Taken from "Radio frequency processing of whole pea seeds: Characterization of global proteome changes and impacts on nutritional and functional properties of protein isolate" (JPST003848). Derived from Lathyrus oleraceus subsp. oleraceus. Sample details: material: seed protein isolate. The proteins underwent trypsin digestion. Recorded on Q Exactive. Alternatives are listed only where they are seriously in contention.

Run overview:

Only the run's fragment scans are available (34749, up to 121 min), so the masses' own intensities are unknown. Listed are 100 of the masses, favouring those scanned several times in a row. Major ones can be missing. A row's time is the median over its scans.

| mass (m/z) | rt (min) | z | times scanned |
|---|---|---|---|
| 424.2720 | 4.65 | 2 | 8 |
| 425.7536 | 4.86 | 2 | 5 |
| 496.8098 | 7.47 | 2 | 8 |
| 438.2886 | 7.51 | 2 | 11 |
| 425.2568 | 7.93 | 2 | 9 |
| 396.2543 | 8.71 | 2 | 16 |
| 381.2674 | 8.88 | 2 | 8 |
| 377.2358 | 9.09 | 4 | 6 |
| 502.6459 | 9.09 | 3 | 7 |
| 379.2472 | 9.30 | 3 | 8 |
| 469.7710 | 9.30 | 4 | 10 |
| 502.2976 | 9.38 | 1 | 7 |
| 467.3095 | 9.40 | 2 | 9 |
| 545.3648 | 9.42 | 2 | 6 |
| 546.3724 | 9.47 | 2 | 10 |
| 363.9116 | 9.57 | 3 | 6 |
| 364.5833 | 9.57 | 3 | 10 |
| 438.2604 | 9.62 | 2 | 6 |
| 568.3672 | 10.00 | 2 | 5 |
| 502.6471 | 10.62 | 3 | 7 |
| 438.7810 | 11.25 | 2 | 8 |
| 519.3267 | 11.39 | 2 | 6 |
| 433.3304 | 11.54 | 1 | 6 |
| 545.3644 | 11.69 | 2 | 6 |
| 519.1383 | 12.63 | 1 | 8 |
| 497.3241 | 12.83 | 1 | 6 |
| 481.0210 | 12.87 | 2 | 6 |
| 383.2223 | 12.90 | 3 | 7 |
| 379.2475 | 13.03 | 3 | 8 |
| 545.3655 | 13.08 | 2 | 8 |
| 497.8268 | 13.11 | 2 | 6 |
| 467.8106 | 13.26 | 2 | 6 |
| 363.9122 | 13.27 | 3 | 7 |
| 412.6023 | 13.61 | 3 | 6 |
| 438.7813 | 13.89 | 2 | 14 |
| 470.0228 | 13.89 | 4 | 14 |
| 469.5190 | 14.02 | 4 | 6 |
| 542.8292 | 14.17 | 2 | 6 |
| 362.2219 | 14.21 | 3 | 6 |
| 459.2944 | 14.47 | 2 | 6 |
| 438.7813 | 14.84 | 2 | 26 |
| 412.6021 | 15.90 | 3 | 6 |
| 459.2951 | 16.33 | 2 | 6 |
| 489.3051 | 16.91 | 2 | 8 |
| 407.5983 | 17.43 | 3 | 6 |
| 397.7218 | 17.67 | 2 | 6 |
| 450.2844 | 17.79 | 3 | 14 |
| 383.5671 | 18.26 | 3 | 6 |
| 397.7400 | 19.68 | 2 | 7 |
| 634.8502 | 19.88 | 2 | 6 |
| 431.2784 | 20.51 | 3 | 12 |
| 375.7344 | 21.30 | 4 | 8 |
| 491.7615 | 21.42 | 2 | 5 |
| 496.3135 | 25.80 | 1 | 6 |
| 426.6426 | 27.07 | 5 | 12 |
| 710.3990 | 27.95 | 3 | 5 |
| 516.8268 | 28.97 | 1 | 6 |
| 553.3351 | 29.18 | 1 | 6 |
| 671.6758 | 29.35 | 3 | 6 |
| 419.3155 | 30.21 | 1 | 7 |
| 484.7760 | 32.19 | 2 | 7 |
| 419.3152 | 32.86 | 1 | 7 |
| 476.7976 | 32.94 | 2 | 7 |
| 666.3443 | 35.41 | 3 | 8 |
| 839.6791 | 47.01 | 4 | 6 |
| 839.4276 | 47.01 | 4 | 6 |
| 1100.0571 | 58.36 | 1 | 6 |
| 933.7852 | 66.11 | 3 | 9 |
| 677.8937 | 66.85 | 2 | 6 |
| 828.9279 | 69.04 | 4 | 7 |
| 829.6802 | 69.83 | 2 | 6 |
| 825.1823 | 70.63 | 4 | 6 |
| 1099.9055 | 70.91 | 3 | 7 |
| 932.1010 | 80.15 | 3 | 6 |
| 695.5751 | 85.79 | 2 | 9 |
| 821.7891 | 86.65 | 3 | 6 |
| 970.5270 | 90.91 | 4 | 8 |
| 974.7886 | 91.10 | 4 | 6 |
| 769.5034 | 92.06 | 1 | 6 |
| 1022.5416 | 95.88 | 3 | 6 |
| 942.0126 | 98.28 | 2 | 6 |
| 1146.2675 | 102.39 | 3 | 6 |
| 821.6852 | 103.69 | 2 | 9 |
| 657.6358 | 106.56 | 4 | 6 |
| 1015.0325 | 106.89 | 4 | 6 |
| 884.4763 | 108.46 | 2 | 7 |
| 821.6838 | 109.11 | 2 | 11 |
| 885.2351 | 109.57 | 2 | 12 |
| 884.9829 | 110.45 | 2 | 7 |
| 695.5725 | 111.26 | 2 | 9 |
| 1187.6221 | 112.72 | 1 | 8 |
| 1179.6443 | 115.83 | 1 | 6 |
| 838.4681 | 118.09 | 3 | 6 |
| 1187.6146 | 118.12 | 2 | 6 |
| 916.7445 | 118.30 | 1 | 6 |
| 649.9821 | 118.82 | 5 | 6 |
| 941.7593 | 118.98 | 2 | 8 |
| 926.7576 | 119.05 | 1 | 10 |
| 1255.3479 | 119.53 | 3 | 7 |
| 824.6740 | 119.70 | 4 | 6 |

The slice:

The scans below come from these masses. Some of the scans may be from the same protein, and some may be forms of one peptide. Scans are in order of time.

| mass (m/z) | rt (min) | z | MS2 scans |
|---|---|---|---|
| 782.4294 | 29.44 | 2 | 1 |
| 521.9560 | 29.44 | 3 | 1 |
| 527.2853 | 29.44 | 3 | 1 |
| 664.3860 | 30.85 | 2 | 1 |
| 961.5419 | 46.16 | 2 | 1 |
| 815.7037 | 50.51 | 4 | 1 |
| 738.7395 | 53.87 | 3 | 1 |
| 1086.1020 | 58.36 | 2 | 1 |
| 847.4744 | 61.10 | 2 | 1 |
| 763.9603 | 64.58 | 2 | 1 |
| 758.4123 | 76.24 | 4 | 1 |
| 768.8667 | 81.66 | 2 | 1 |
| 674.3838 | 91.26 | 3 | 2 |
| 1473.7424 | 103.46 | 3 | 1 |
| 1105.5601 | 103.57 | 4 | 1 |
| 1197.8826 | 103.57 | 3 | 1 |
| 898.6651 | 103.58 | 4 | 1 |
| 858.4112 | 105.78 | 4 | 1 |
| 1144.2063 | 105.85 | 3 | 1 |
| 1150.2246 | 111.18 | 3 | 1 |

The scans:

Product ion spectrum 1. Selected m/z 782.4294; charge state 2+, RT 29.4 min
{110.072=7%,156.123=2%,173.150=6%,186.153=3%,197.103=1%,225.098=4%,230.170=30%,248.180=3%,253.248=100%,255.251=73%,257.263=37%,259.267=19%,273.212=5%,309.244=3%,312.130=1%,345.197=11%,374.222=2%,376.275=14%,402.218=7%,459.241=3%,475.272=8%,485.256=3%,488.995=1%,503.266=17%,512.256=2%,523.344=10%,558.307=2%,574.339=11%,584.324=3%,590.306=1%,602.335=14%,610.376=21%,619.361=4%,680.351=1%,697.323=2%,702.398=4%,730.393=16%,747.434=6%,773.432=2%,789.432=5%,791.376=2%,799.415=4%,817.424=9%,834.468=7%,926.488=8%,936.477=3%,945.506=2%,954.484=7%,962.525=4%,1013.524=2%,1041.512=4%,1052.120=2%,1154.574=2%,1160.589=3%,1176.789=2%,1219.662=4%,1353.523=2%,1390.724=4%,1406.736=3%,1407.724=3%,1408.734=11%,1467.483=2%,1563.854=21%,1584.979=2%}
Marked peaks: 376.275 is y1 +K[TMT6plex], 523.344 is y2 +F, 610.376 is y3 +S, 747.434 is y4 +H, 834.468 is y5 +S, 962.525 is y6 +Q, 1219.662 is y9 +GTV, 345.197 is b1 +[TMT6plex]-D, 402.218 is b2 +G, 503.266 is b3 +T, 602.335 is b4 +V, 730.393 is b5 +Q, 817.424 is b6 +S, 954.484 is b7 +H, 1041.512 is b8 +S, 945.506 is y6-NH3, 485.256 is b3-H2O, 584.324 is b4-H2O, 799.415 is b6-H2O, 936.477 is b7-H2O, 512.256 is b8-H2O(2+), 374.222 is a2, 475.272 is a3, 574.339 is a4, 702.398 is a5, 789.432 is a6, 926.488 is a7, 1013.524 is a8, 773.432 is precursor-H2O(2+), 1563.854 is precursor, 312.130 is int SHS, 110.072 is imm(H), 230.170 is tag ion
First choice: [TMT6plex]-DGTVQSHSFK[TMT6plex] - 99%
Protein: aminopyrimidine aminohydrolase (KIW84_040874, A0A9D4X6M2)

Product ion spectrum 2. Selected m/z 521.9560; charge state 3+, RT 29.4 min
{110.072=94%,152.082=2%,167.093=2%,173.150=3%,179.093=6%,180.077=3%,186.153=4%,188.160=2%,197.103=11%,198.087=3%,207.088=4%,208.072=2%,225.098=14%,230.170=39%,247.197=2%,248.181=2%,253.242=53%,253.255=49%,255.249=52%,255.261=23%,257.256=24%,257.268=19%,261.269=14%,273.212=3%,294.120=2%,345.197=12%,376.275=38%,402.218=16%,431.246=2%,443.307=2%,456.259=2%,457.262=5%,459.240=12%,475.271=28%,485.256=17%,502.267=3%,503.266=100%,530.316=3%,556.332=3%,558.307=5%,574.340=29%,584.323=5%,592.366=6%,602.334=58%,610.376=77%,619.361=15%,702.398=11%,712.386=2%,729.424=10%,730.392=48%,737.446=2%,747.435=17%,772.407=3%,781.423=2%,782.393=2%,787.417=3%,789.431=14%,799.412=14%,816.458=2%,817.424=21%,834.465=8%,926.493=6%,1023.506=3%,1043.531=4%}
Same neutral mass as scan 1, at another charge and at about the same time. The peaks in common include scan 1's b3, b4, b5, b6, y1, y3, y4 and y5.
Marked peaks: 376.275 is y1 +K[TMT6plex], 610.376 is y3 +SF, 747.435 is y4 +H, 834.465 is y5 +S, 345.197 is b1 +[TMT6plex]-D, 402.218 is b2 +G, 503.266 is b3 +T, 602.334 is b4 +V, 730.392 is b5 +Q, 817.424 is b6 +S, 592.366 is y3-H2O, 729.424 is y4-H2O, 816.458 is y5-H2O, 485.256 is b3-H2O, 584.323 is b4-H2O, 712.386 is b5-H2O, 799.412 is b6-H2O, 1023.506 is b8-H2O, 475.271 is a3, 574.340 is a4, 702.398 is a5, 789.431 is a6, 197.103 is int SH-CO, 207.088 is int SH-H2O, 225.098 is int SH, 110.072 is imm(H), 230.170 is tag ion
First choice: [TMT6plex]-DGTVQSHSFK[TMT6plex] - 99%
Protein: aminopyrimidine aminohydrolase (KIW84_040874, A0A9D4X6M2)

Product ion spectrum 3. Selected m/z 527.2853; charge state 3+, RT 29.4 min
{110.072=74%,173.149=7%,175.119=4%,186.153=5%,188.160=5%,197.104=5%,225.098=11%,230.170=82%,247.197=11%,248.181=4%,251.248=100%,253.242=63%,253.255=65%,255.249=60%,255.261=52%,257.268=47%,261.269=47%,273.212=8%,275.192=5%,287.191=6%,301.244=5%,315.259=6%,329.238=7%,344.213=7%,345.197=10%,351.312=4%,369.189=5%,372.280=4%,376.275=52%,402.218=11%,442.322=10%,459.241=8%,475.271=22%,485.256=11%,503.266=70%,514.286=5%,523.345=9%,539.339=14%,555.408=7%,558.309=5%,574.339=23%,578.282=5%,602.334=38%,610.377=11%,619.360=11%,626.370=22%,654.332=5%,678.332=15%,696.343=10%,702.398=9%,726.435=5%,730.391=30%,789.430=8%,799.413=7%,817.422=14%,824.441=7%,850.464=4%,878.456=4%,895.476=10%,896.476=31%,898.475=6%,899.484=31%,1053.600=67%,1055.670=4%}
Marked peaks: 376.275 is y1 +K[TMT6plex], 523.345 is y2 +F, 610.377 is y3 +S, 850.464 is y5 +SH[Oxidation], 345.197 is b1 +[TMT6plex]-D, 402.218 is b2 +G, 503.266 is b3 +T, 602.334 is b4 +V, 730.391 is b5 +Q, 817.422 is b6 +S, 485.256 is b3-H2O, 799.413 is b6-H2O, 475.271 is a3, 574.339 is a4, 702.398 is a5, 789.430 is a6, 110.072 is imm(H), 230.170 is tag ion
First choice: [TMT6plex]-DGTVQSH[Oxidation]SFK[TMT6plex] - 35%; alternatively something unlisted - 65%
Protein: aminopyrimidine aminohydrolase (KIW84_040874, A0A9D4X6M2), if the peptide is right

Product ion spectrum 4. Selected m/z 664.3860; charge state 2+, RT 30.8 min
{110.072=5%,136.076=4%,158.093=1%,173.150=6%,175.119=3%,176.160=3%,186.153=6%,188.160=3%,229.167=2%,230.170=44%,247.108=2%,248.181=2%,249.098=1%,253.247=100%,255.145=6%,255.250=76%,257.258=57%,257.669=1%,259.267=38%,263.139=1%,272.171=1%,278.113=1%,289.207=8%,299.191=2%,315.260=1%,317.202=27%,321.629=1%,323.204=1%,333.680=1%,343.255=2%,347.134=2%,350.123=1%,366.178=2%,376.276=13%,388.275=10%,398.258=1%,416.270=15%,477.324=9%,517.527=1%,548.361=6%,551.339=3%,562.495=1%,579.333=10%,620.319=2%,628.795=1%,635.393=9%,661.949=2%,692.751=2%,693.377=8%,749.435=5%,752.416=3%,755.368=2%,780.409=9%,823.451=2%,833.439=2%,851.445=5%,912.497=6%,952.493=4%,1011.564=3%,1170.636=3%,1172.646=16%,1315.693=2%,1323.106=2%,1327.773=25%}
Marked peaks: 376.276 is y1 +K[TMT6plex], 477.324 is y2 +T, 548.361 is y3 +A, 635.393 is y4 +S, 749.435 is y5 +N, 912.497 is y6 +Y, 1011.564 is y7 +V, 317.202 is b1 +[TMT6plex]-S, 416.270 is b2 +V, 579.333 is b3 +Y, 693.377 is b4 +N, 780.409 is b5 +S, 851.445 is b6 +A, 952.493 is b7 +T, 398.258 is b2-H2O, 833.439 is b6-H2O, 289.207 is a1, 388.275 is a2, 551.339 is a3, 752.416 is a5, 823.451 is a6, 136.076 is imm(Y), 230.170 is tag ion
First choice: [TMT6plex]-SVYNSATK[TMT6plex] - 99%
Protein: aminopyrimidine aminohydrolase (KIW84_040874, A0A9D4X6M2)

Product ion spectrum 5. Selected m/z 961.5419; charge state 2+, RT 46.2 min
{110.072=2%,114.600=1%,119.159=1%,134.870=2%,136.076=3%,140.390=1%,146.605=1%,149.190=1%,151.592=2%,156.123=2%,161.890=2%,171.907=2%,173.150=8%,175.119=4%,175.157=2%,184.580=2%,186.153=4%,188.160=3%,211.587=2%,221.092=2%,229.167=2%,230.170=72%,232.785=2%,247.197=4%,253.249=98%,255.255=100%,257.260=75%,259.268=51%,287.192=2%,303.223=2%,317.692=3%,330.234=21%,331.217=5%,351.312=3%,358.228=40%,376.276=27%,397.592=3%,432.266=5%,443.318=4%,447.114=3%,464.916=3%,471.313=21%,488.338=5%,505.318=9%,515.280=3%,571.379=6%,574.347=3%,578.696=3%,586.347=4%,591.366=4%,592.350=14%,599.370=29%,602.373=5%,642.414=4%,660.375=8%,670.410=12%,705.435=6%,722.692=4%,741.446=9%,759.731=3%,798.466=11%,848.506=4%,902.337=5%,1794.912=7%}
Marked peaks: 376.276 is y1 +K[TMT6plex], 505.318 is y2 +E, 592.350 is y3 +S, 705.435 is y4 +I, 358.228 is b1 +[TMT6plex]-Q, 471.313 is b2 +L, 599.370 is b3 +Q, 670.410 is b4 +A, 741.446 is b5 +A, 798.466 is b6 +G, 330.234 is a1, 443.318 is a2, 571.379 is a3, 642.414 is a4, 136.076 is imm(Y), 230.170 is tag ion
First choice: [TMT6plex]-QLQAAGYQQISEK[TMT6plex] - 99%
Protein: Aspartyl aminopeptidase (KIW84_054054, A0A9D4WUR9)

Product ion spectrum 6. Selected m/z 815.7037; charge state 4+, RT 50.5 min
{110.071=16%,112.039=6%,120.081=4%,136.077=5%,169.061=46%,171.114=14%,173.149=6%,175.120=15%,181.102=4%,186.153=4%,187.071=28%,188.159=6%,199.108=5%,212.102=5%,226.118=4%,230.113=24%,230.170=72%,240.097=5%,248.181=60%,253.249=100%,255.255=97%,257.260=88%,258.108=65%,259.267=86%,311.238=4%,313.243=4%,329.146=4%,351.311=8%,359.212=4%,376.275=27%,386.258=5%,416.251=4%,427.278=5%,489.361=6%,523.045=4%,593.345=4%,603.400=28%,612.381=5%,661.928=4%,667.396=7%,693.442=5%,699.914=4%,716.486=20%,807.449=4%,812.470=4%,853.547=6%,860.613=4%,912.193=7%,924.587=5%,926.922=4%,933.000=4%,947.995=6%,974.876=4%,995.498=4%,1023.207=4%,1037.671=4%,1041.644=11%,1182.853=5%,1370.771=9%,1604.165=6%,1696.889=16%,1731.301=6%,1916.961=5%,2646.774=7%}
Marked peaks: 376.275 is y1 +K[TMT6plex], 489.361 is y2 +L, 603.400 is y3 +N, 716.486 is y4 +I, 853.547 is y5 +H, 427.278 is y5(2+), 924.587 is y6 +A, 1037.671 is y7 +I, 693.442 is y12(3+), 187.071 is b2 +[Acetyl]-SG, 258.108 is b3 +A, 329.146 is b4 +A, 169.061 is b2-H2O, 240.097 is b3-H2O, 230.113 is a3, 110.071 is imm(H), 230.170 is tag ion
First choice: [Acetyl]-SGAAPTPNAEEDK[TMT6plex]K[TMT6plex]PNDIAHINLK[TMT6plex] - 90%
Protein: Small ubiquitin-related modifier (KIW84_020819, A0A9D4Y637)

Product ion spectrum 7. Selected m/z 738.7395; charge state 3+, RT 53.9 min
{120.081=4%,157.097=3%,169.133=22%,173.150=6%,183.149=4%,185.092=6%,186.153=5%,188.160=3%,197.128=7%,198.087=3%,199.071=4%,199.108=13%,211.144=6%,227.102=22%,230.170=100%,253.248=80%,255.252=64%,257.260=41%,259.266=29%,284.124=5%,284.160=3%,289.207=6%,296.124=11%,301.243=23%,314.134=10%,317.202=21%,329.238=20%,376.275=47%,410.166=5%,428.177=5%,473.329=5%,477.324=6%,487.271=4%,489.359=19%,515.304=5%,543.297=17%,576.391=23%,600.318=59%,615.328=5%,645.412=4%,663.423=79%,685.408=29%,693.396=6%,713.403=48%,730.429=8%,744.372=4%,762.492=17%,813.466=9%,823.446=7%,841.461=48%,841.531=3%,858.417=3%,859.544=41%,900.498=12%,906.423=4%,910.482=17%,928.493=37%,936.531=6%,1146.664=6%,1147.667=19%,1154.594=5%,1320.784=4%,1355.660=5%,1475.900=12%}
Marked peaks: 376.275 is y1 +K[TMT6plex], 489.359 is y2 +L, 576.391 is y3 +S, 663.423 is y4 +S, 762.492 is y5 +V, 859.544 is y6 +P, 317.202 is b1 +[TMT6plex]-S, 543.297 is b3 +PE, 600.318 is b4 +G, 713.403 is b5 +L, 841.461 is b6 +Q, 928.493 is b7 +S, 1154.594 is b9 +PE, 1355.660 is b11 +SN, 645.412 is y4-H2O, 841.531 is y6-H2O, 823.446 is b6-H2O, 910.482 is b7-H2O, 289.207 is a1, 515.304 is a3, 685.408 is a5, 813.466 is a6, 900.498 is a7, 157.097 is int SP-CO, 169.133 is int PV-CO, 185.092 is int SP, 197.128 is int PV, 199.108 is int PE-CO, 227.102 is int PE, 284.124 is int PEG, 284.160 is int PVS, 296.124 is int SPE-H2O, 314.134 is int SPE, 428.177 is int PESN, 230.170 is tag ion
First choice: [TMT6plex]-SPEGLQSPESNPVSSLK[TMT6plex] - 99%
Protein: DUF3700 domain-containing protein (KIW84_063299, A0A9D5A732)

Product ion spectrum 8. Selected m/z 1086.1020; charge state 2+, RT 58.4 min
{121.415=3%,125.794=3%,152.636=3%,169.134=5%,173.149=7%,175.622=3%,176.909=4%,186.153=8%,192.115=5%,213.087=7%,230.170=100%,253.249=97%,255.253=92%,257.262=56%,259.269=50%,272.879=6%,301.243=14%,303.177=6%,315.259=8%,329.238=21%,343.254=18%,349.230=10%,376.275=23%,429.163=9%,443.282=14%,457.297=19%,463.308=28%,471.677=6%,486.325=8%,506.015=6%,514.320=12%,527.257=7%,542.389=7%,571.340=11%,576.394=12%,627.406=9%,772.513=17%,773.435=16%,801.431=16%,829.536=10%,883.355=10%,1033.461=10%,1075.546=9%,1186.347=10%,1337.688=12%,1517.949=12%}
Marked peaks: 376.275 is y1 +K[TMT6plex], 463.308 is y2 +S, 576.394 is y3 +I, 772.513 is y5 +PV, 829.536 is y6 +G, 329.238 is b1 +[TMT6plex]-V, 443.282 is b2 +N, 514.320 is b3 +A, 571.340 is b4 +G, 801.431 is b6 +TE, 301.243 is a1, 486.325 is a3, 773.435 is a6, 429.163 is int PDTD, 230.170 is tag ion
First choice: [TMT6plex]-VNAGTEPDTDLGPVISK[TMT6plex] - 99%
Protein: methylmalonate-semialdehyde dehydrogenase (CoA acylating) (KIW84_072668, A0A9D4VLW2)

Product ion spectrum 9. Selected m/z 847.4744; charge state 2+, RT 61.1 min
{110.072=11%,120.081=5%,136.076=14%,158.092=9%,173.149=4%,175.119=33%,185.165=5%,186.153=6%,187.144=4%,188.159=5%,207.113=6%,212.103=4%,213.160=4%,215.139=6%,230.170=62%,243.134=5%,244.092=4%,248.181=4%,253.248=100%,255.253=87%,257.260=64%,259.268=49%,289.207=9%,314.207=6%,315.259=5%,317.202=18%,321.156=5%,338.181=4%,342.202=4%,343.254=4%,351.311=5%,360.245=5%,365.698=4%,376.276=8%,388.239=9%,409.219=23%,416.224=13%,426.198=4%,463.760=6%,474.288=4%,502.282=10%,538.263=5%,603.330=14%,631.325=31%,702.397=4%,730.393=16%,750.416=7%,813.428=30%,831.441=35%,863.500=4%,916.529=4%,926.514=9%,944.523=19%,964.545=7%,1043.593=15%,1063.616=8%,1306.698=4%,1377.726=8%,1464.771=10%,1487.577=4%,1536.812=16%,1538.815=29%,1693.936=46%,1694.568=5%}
Marked peaks: 175.119 is y1 +R, 338.181 is y2 +Y, 409.219 is y3 +A, 538.263 is y4 +E, 750.416 is y6 +VI, 863.500 is y7 +I, 964.545 is y8 +T, 1063.616 is y9 +V, 1306.698 is y11 +NE, 1377.726 is y12 +A, 317.202 is b1 +[TMT6plex]-S, 388.239 is b2 +A, 502.282 is b3 +N, 631.325 is b4 +E, 730.393 is b5 +V, 831.441 is b6 +T, 944.523 is b7 +I, 1043.593 is b8 +V, 158.092 is y1-NH3, 321.156 is y2-NH3, 813.428 is b6-H2O, 926.514 is b7-H2O, 289.207 is a1, 360.245 is a2, 474.288 is a3, 603.330 is a4, 702.397 is a5, 916.529 is a7, 1693.936 is precursor, 314.207 is int VTI, 342.202 is int VIE, 136.076 is imm(Y), 230.170 is tag ion
First choice: [TMT6plex]-SANEVTIVIEAYR - 99%
Protein: DUF3700 domain-containing protein (KIW84_063299, A0A9D5A732)

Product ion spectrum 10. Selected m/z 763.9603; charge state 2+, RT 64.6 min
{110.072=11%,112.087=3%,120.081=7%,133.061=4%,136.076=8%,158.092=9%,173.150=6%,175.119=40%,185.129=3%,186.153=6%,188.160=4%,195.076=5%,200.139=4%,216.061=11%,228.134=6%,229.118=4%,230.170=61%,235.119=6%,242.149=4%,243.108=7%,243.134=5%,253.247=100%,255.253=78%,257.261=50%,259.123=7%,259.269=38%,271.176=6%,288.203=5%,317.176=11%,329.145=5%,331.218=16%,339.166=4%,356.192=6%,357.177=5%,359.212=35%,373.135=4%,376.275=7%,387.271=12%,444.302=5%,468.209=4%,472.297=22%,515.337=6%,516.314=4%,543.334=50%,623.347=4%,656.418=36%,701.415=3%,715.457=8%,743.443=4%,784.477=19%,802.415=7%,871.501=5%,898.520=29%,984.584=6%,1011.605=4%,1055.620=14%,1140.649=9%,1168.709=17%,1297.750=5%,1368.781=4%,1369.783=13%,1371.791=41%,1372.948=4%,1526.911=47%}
Marked peaks: 175.119 is y1 +R, 288.203 is y2 +L, 387.271 is y3 +V, 516.314 is y4 +E, 743.443 is y6 +NI, 871.501 is y7 +Q, 984.584 is y8 +I, 1055.620 is y9 +A, 1168.709 is y10 +L, 359.212 is b1 +[TMT6plex]-E, 472.297 is b2 +L, 543.334 is b3 +A, 656.418 is b4 +I, 784.477 is b5 +Q, 898.520 is b6 +N, 1011.605 is b7 +I, 1140.649 is b8 +E, 158.092 is y1-NH3, 271.176 is y2-NH3, 331.218 is a1, 444.302 is a2, 515.337 is a3, 1526.911 is precursor, 339.166 is int NIE-H2O, 356.192 is int IQN, 357.177 is int NIE, 112.087 is imm(R-NH3), 230.170 is tag ion
First choice: [TMT6plex]-ELAIQNIEVLR - 99%
Protein: RNA helicase (KIW84_062095, A0A9D5A7U9)

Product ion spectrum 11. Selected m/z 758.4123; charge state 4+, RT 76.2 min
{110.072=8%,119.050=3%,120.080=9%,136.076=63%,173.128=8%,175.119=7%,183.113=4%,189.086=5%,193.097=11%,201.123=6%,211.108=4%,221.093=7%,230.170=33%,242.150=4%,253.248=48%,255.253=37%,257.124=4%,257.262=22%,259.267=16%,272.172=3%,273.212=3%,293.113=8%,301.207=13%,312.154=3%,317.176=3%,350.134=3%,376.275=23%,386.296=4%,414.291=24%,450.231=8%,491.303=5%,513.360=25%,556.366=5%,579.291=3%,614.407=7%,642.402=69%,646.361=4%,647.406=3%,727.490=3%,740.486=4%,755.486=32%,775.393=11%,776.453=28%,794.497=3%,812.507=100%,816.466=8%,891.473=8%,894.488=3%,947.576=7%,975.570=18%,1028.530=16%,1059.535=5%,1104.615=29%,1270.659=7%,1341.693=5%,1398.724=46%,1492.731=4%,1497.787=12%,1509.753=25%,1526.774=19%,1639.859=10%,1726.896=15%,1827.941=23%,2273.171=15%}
Marked peaks: 376.275 is y1 +K[TMT6plex], 491.303 is y2 +D, 647.406 is y3 +R, 776.453 is y4 +E, 891.473 is y5 +D, 1028.530 is y6 +H, 579.291 is y7(2+) +E, 1270.659 is y8 +L, 1341.693 is y9 +A, 1398.724 is y10 +G, 1526.774 is y11 +Q, 1639.859 is y12 +I, 1726.896 is y13 +S, 1827.941 is y14 +T, 301.207 is b1 +[TMT6plex]-A, 414.291 is b2 +L, 513.360 is b3 +V, 642.402 is b4 +E, 755.486 is b5 +L, 812.507 is b6 +G, 975.570 is b7 +Y, 1104.615 is b8 +E, 1509.753 is y11-NH3, 794.497 is b6-H2O, 273.212 is a1, 386.296 is a2, 614.407 is a4, 727.490 is a5, 947.576 is a7, 173.128 is int VT-CO, 183.113 is int VT-H2O, 189.086 is int TS, 193.097 is int GY-CO, 201.123 is int VT, 221.093 is int GY, 242.150 is int IQ, 257.124 is int QGA, 293.113 is int YE, 350.134 is int GYE, 110.072 is imm(H), 136.076 is imm(Y), 230.170 is tag ion
First choice: [TMT6plex]-ALVELGYEVTSIQGALEHDERDK[TMT6plex] - 99%
Protein: RNA helicase (KIW84_062095, A0A9D5A7U9)

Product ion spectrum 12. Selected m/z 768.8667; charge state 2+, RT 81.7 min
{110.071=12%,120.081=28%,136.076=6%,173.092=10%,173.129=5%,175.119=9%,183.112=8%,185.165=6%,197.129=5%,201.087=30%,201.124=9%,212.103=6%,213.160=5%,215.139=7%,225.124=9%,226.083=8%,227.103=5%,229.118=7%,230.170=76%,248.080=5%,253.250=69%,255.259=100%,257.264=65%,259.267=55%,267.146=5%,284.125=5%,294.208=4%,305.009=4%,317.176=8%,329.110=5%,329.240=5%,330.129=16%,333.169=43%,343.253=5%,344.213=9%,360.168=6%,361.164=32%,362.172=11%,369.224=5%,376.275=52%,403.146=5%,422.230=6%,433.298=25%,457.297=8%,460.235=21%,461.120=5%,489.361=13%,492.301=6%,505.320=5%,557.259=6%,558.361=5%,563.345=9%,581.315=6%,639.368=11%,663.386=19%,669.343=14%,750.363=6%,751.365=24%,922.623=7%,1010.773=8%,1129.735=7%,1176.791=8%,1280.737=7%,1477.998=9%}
Marked peaks: no ion series assigned
First choice: no confident match

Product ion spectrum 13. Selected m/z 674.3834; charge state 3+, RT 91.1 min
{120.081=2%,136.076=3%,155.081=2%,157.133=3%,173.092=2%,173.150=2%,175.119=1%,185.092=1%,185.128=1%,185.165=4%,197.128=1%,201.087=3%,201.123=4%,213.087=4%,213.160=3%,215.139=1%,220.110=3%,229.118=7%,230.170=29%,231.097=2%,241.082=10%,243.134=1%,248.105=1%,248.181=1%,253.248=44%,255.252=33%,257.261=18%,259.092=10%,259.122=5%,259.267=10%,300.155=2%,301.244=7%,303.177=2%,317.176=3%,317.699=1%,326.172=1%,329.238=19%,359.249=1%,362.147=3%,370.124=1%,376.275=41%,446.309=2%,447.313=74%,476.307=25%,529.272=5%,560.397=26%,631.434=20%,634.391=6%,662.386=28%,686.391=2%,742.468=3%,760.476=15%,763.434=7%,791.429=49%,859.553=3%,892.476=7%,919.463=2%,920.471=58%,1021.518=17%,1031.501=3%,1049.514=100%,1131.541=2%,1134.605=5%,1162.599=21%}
Marked peaks: 376.275 is y1 +K[TMT6plex], 447.313 is y2 +A, 560.397 is y3 +I, 631.434 is y4 +A, 760.476 is y5 +E, 859.553 is y6 +V, 329.238 is b1 +[TMT6plex]-V, 476.307 is b2 +F, 662.386 is b3 +W, 791.429 is b4 +E, 920.471 is b5 +E, 1049.514 is b6 +E, 1162.599 is b7 +L, 359.249 is y1-NH3, 742.468 is y5-H2O, 1031.501 is b6-H2O, 301.244 is a1, 634.391 is a3, 763.434 is a4, 892.476 is a5, 1021.518 is a6, 1134.605 is a7, 157.133 is int AI-CO, 173.092 is int EA-CO, 185.128 is int AI, 185.165 is int LV-CO, 201.087 is int EA, 201.123 is int VE-CO, 213.160 is int LV, 215.139 is int EL-CO, 229.118 is int VE, 231.097 is int EE-CO, 241.082 is int EE-H2O, 243.134 is int EL, 259.092 is int EE, 300.155 is int VEA, 120.081 is imm(F), 230.170 is tag ion
First choice: [TMT6plex]-VFWEEELVEAIAK[TMT6plex] - 99%
Protein: pyruvate decarboxylase (KIW84_034119, A0A9D4XXQ2)

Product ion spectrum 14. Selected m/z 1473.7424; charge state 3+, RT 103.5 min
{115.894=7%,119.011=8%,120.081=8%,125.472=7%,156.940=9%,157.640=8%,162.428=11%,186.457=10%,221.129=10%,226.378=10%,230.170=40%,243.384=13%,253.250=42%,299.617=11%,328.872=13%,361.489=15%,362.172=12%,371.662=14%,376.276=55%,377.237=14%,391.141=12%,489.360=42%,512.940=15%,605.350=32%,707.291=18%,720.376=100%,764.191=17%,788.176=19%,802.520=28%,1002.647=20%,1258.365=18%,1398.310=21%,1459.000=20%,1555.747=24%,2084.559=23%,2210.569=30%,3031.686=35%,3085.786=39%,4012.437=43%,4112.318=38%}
Marked peaks: 376.276 is y1 +K[TMT6plex], 489.360 is y2 +L, 802.520 is y5 +AEL, 1002.647 is y7 +LS, 377.237 is b1 +[TMT6plex]-F, 605.350 is b3 +LD, 720.376 is b4 +D, 362.172 is int TPY, 120.081 is imm(F), 230.170 is tag ion
First choice: [TMT6plex]-FLDDPDDSNIQAVTSGDTPYTSAATFEELSLSAELLK[TMT6plex] - 60%; alternatively something unlisted - 40%
Protein: RNA helicase (KIW84_062095, A0A9D5A7U9), if the peptide is right

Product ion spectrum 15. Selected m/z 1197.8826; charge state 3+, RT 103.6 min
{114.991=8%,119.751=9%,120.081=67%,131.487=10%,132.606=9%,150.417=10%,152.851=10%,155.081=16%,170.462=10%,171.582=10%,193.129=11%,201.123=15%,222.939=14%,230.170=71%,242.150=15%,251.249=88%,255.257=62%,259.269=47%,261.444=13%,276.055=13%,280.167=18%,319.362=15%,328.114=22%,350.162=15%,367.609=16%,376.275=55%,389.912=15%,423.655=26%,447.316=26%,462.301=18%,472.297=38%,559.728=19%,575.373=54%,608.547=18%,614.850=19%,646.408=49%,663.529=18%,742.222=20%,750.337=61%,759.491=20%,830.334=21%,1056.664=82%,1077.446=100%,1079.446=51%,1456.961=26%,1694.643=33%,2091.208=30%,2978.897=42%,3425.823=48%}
Marked peaks: 376.275 is y1 +K[+229.1629], 447.316 is y2 +A, 575.373 is y4 +GA, 646.408 is y5 +A, 759.491 is y6 +I, 1056.664 is y9 +PSL, 472.297 is b2 +[+229.1629]-LE, 750.337 is b4 +C[+45.9877]E, 1077.446 is b7 +PDD, 242.150 is int IAG, 328.114 is int PDD, 120.081 is imm(F), 230.170 is tag ion
First choice: [+229.1629]-LEC[+45.9877]EPDDIC[+45.9877]DFELQAC[+45.9877]DTQPSLIAGAAK[+229.1629] - 90%
Protein: Aspartyl aminopeptidase (KIW84_054054, A0A9D4WUR9)

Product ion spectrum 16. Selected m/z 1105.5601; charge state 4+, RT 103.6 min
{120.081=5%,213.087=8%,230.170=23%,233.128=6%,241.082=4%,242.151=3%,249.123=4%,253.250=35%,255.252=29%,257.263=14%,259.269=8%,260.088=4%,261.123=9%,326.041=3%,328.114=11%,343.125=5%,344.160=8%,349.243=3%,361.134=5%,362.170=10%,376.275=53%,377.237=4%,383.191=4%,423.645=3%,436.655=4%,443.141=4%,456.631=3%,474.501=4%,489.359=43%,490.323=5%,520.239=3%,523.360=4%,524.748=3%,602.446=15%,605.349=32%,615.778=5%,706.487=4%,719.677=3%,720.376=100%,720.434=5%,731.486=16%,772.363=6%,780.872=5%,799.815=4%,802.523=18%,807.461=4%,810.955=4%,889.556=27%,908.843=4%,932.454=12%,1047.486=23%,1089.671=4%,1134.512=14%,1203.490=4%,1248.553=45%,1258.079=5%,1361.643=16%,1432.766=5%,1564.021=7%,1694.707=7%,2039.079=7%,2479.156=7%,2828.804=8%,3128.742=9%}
Marked peaks: 376.275 is y1 +K[TMT6plex], 489.359 is y2 +L, 602.446 is y3 +L, 731.486 is y4 +E, 802.523 is y5 +A, 889.556 is y6 +S, 1089.671 is y8 +SL, 377.237 is b1 +[TMT6plex]-F, 490.323 is b2 +L, 605.349 is b3 +D, 720.376 is b4 +D, 932.454 is b6 +PD, 1047.486 is b7 +D, 1134.512 is b8 +S, 1248.553 is b9 +N, 1361.643 is b10 +I, 349.243 is a1, 213.087 is int DP, 233.128 is int PY-CO, 242.151 is int IQ, 249.123 is int TF, 260.088 is int SGD, 261.123 is int PY, 328.114 is int DDP, 344.160 is int TPY-H2O, 361.134 is int TSGD, 362.170 is int TPY, 443.141 is int DDPD, 520.239 is int PYTSA, 120.081 is imm(F), 230.170 is tag ion
First choice: [TMT6plex]-FLDDPDDSNIQAVTSGDTPYTSAATFEELSLSAELLK[TMT6plex] - 90%
Protein: RNA helicase (KIW84_062095, A0A9D5A7U9)

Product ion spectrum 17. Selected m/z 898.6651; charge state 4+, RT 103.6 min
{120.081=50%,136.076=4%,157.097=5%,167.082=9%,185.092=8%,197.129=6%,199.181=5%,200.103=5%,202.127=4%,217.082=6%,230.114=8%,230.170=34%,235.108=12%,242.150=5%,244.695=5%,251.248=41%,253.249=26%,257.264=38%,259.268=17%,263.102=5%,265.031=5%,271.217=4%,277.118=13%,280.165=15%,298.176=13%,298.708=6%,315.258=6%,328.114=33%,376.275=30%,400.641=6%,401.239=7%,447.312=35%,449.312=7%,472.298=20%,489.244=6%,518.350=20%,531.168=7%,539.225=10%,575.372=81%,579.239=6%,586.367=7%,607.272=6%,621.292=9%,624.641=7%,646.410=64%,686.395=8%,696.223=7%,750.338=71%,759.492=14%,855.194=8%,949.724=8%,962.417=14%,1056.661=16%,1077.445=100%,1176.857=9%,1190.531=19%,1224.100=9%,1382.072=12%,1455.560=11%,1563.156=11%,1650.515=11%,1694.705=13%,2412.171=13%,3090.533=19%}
The same neutral mass as scan 15, in a different charge state and at about the same time. Shared peaks include that scan's b4, b7, y1, y2, y4, y5, y6 and y9.
Marked peaks: 376.275 is y1 +K[+229.1629], 447.312 is y2 +A, 518.350 is y3 +A, 575.372 is y4 +G, 646.410 is y5 +A, 759.492 is y6 +I, 1056.661 is y9 +PSL, 472.298 is b2 +[+229.1629]-LE, 621.292 is b3 +C[+45.9877], 750.338 is b4 +E, 962.417 is b6 +PD, 1077.445 is b7 +D, 1190.531 is b8 +I, 315.258 is a1, 157.097 is int PS-CO, 167.082 is int PS-H2O, 185.092 is int PS, 200.103 is int QA, 217.082 is int DT, 230.114 is int TQ, 235.108 is int DF-CO, 242.150 is int LQ, 263.102 is int DF, 265.031 is int C[+45.9877]D, 277.118 is int FE, 280.165 is int PSL-H2O, 298.176 is int PSL, 328.114 is int PDD, 120.081 is imm(F), 230.170 is tag ion
First choice: [+229.1629]-LEC[+45.9877]EPDDIC[+45.9877]DFELQAC[+45.9877]DTQPSLIAGAAK[+229.1629] - 90%
Protein: Aspartyl aminopeptidase (KIW84_054054, A0A9D4WUR9)

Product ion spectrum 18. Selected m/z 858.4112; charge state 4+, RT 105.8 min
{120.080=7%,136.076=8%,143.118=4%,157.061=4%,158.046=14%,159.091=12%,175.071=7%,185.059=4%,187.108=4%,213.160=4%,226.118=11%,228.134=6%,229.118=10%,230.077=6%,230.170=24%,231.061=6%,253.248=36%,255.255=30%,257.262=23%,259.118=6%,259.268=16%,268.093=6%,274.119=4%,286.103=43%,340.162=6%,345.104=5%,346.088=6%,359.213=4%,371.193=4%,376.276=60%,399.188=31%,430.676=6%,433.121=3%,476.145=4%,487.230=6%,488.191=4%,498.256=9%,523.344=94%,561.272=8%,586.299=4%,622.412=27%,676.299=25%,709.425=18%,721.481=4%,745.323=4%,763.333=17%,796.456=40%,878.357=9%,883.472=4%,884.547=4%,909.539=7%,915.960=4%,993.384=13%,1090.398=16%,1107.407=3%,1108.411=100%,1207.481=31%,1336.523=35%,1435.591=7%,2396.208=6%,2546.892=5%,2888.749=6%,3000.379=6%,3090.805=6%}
Marked peaks: 376.276 is y1 +K[TMT6plex], 523.344 is y2 +F, 709.425 is y3 +W, 796.456 is y4 +S, 909.539 is y5 +I, 359.213 is b1 +[TMT6plex]-E, 561.272 is b3 +SD, 676.299 is b4 +D, 763.333 is b5 +S, 878.357 is b6 +D, 993.384 is b7 +D, 1108.411 is b8 +D, 1207.481 is b9 +V, 1336.523 is b10 +E, 1435.591 is b11 +V, 745.323 is b5-H2O, 1090.398 is b8-H2O, 213.160 is int VI, 228.134 is int LGG, 229.118 is int VE, 230.077 is int ND, 231.061 is int DD, 274.119 is int SW, 345.104 is int NDD, 346.088 is int DDD, 433.121 is int DDSD, 476.145 is int MNDD, 120.080 is imm(F), 159.091 is imm(W), 230.170 is tag ion
First choice: [TMT6plex]-ESDDSDDDVEVILGGIASMNDDISWFK[TMT6plex] - 99%
Protein: a variant or close relative of aminopyrimidine aminohydrolase (KIW84_040874, A0A9D4X6M2)

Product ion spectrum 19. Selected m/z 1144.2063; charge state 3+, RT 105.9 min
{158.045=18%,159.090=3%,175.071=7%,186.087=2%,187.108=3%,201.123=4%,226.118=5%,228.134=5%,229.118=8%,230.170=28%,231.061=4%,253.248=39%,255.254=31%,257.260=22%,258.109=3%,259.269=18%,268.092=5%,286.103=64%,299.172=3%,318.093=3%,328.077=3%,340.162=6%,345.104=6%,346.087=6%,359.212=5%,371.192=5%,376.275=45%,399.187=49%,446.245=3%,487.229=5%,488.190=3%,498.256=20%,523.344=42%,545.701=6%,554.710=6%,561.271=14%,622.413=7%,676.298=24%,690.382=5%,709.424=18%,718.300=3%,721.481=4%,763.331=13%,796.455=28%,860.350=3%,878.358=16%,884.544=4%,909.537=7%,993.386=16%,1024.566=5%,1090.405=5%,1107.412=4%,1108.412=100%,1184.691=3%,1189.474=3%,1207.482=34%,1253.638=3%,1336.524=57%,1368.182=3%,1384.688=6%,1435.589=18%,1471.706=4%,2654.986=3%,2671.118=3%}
The same neutral mass as scan 18, in a different charge state and at about the same time. The peaks in common include that scan's b9, b10, b11, y1, y2, y3, y4 and y5.
Marked peaks: 376.275 is y1 +K[TMT6plex], 523.344 is y2 +F, 709.424 is y3 +W, 796.455 is y4 +S, 909.537 is y5 +I, 1024.566 is y6 +D, 1253.638 is y8 +ND, 1384.688 is y9 +M, 1471.706 is y10 +S, 359.212 is b1 +[TMT6plex]-E, 446.245 is b2 +S, 561.271 is b3 +D, 676.298 is b4 +D, 763.331 is b5 +S, 878.358 is b6 +D, 993.386 is b7 +D, 1108.412 is b8 +D, 1207.482 is b9 +V, 1336.524 is b10 +E, 1435.589 is b11 +V, 860.350 is b6-H2O, 1090.405 is b8-H2O, 1189.474 is b9-H2O, 201.123 is int IS, 228.134 is int LGG, 229.118 is int VE, 231.061 is int DD, 299.172 is int GGIA, 318.093 is int SDD, 345.104 is int NDD, 346.087 is int DDD, 159.090 is imm(W), 230.170 is tag ion
First choice: [TMT6plex]-ESDDSDDDVEVILGGIASMNDDISWFK[TMT6plex] - 90%
Protein: a variant or close relative of aminopyrimidine aminohydrolase (KIW84_040874, A0A9D4X6M2)

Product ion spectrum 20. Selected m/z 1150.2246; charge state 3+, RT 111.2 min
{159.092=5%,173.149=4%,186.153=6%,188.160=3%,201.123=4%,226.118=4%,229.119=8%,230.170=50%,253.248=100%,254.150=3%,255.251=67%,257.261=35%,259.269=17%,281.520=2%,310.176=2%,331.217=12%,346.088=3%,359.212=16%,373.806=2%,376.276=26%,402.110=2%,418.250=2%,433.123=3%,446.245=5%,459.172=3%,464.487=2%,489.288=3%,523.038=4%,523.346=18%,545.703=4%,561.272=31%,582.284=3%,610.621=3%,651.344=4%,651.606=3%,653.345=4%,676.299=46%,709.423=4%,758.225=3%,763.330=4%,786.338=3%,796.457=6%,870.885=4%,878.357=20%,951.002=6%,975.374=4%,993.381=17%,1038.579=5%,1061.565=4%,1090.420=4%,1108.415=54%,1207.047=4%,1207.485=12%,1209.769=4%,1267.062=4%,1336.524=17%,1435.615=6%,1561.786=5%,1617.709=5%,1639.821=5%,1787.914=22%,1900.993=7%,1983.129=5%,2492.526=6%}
Marked peaks: 376.276 is y1 +K[TMT6plex], 523.346 is y2 +F, 709.423 is y3 +W, 796.457 is y4 +S, 359.212 is b1 +[TMT6plex]-E, 446.245 is b2 +S, 561.272 is b3 +D, 676.299 is b4 +D, 763.330 is b5 +S, 878.357 is b6 +D, 993.381 is b7 +D, 1108.415 is b8 +D, 1207.485 is b9 +V, 1336.524 is b10 +E, 975.374 is b7-H2O, 331.217 is a1, 418.250 is a2, 201.123 is int IS, 229.119 is int VE, 346.088 is int DDD, 433.123 is int DDSD, 459.172 is int DDVE, 159.092 is imm(W), 230.170 is tag ion
First choice: [TMT6plex]-ESDDSDDDVEVILGGIASM[Oxidation]NDDISWFK[TMT6plex] picked at isotope +2 - 85%; alternatively something unlisted - 15%
Protein: a variant or close relative of aminopyrimidine aminohydrolase (KIW84_040874, A0A9D4X6M2)

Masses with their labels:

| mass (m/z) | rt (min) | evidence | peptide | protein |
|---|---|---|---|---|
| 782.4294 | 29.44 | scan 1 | [TMT6plex]-DGTVQSHSFK[TMT6plex] | aminopyrimidine aminohydrolase (A0A9D4X6M2) |
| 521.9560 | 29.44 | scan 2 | [TMT6plex]-DGTVQSHSFK[TMT6plex] | aminopyrimidine aminohydrolase (A0A9D4X6M2) |
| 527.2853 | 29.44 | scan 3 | [TMT6plex]-DGTVQSH[Oxidation]SFK[TMT6plex] (only a guess) | aminopyrimidine aminohydrolase (A0A9D4X6M2), if the peptide is right |
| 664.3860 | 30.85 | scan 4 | [TMT6plex]-SVYNSATK[TMT6plex] | aminopyrimidine aminohydrolase (A0A9D4X6M2) |
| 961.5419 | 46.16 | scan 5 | [TMT6plex]-QLQAAGYQQISEK[TMT6plex] | Aspartyl aminopeptidase (A0A9D4WUR9) |
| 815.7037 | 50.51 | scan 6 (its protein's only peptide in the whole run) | [Acetyl]-SGAAPTPNAEEDK[TMT6plex]K[TMT6plex]PNDIAHINLK[TMT6plex] | Small ubiquitin-related modifier (A0A9D4Y637) (rests on one peptide) |
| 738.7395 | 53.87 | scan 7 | [TMT6plex]-SPEGLQSPESNPVSSLK[TMT6plex] | DUF3700 domain-containing protein (A0A9D5A732) |
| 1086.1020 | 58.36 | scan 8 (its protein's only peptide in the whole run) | [TMT6plex]-VNAGTEPDTDLGPVISK[TMT6plex] | methylmalonate-semialdehyde dehydrogenase (CoA acylating) (A0A9D4VLW2) (rests on one peptide) |
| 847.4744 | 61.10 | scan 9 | [TMT6plex]-SANEVTIVIEAYR | DUF3700 domain-containing protein (A0A9D5A732) |
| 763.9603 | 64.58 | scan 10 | [TMT6plex]-ELAIQNIEVLR | RNA helicase (A0A9D5A7U9) |
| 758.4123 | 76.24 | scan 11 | [TMT6plex]-ALVELGYEVTSIQGALEHDERDK[TMT6plex] | RNA helicase (A0A9D5A7U9) |
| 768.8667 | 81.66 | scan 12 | unassigned | - |
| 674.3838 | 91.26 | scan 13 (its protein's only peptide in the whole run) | [TMT6plex]-VFWEEELVEAIAK[TMT6plex] | pyruvate decarboxylase (A0A9D4XXQ2) (rests on one peptide) |
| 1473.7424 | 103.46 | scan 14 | [TMT6plex]-FLDDPDDSNIQAVTSGDTPYTSAATFEELSLSAELLK[TMT6plex] (uncertain) | RNA helicase (A0A9D5A7U9), if the peptide is right |
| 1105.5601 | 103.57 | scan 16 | [TMT6plex]-FLDDPDDSNIQAVTSGDTPYTSAATFEELSLSAELLK[TMT6plex] | RNA helicase (A0A9D5A7U9) |
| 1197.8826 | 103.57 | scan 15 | [+229.1629]-LEC[+45.9877]EPDDIC[+45.9877]DFELQAC[+45.9877]DTQPSLIAGAAK[+229.1629] | Aspartyl aminopeptidase (A0A9D4WUR9) |
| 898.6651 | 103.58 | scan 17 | [+229.1629]-LEC[+45.9877]EPDDIC[+45.9877]DFELQAC[+45.9877]DTQPSLIAGAAK[+229.1629] | Aspartyl aminopeptidase (A0A9D4WUR9) |
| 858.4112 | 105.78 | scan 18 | [TMT6plex]-ESDDSDDDVEVILGGIASMNDDISWFK[TMT6plex] | a variant or close relative of aminopyrimidine aminohydrolase (A0A9D4X6M2) |
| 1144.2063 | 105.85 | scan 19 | [TMT6plex]-ESDDSDDDVEVILGGIASMNDDISWFK[TMT6plex] | a variant or close relative of aminopyrimidine aminohydrolase (A0A9D4X6M2) |
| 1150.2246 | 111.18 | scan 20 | [TMT6plex]-ESDDSDDDVEVILGGIASM[Oxidation]NDDISWFK[TMT6plex] picked at isotope +2 | a variant or close relative of aminopyrimidine aminohydrolase (A0A9D4X6M2) |

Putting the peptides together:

- Scans 1, 2, 4, 18, 19 and 20: 3 peptides of aminopyrimidine aminohydrolase (KIW84_040874, A0A9D4X6M2) or of its close relatives. Scan 3 may belong here too.
- Scans 5, 15 and 17: 2 peptides of Aspartyl aminopeptidase (KIW84_054054, A0A9D4WUR9). These scans cover residues 34-46 and 238-265 of its 487 residues.
- Scans 7 and 9: 2 peptides of DUF3700 domain-containing protein (KIW84_063299, A0A9D5A732). These scans cover residues 12-28 and 98-110 of its 250 residues.
- Scans 10, 11 and 16: 3 peptides of RNA helicase (KIW84_062095, A0A9D5A7U9). These scans cover residues 54-90, 159-169 and 348-370 of its 489 residues. Scan 14 may belong here too.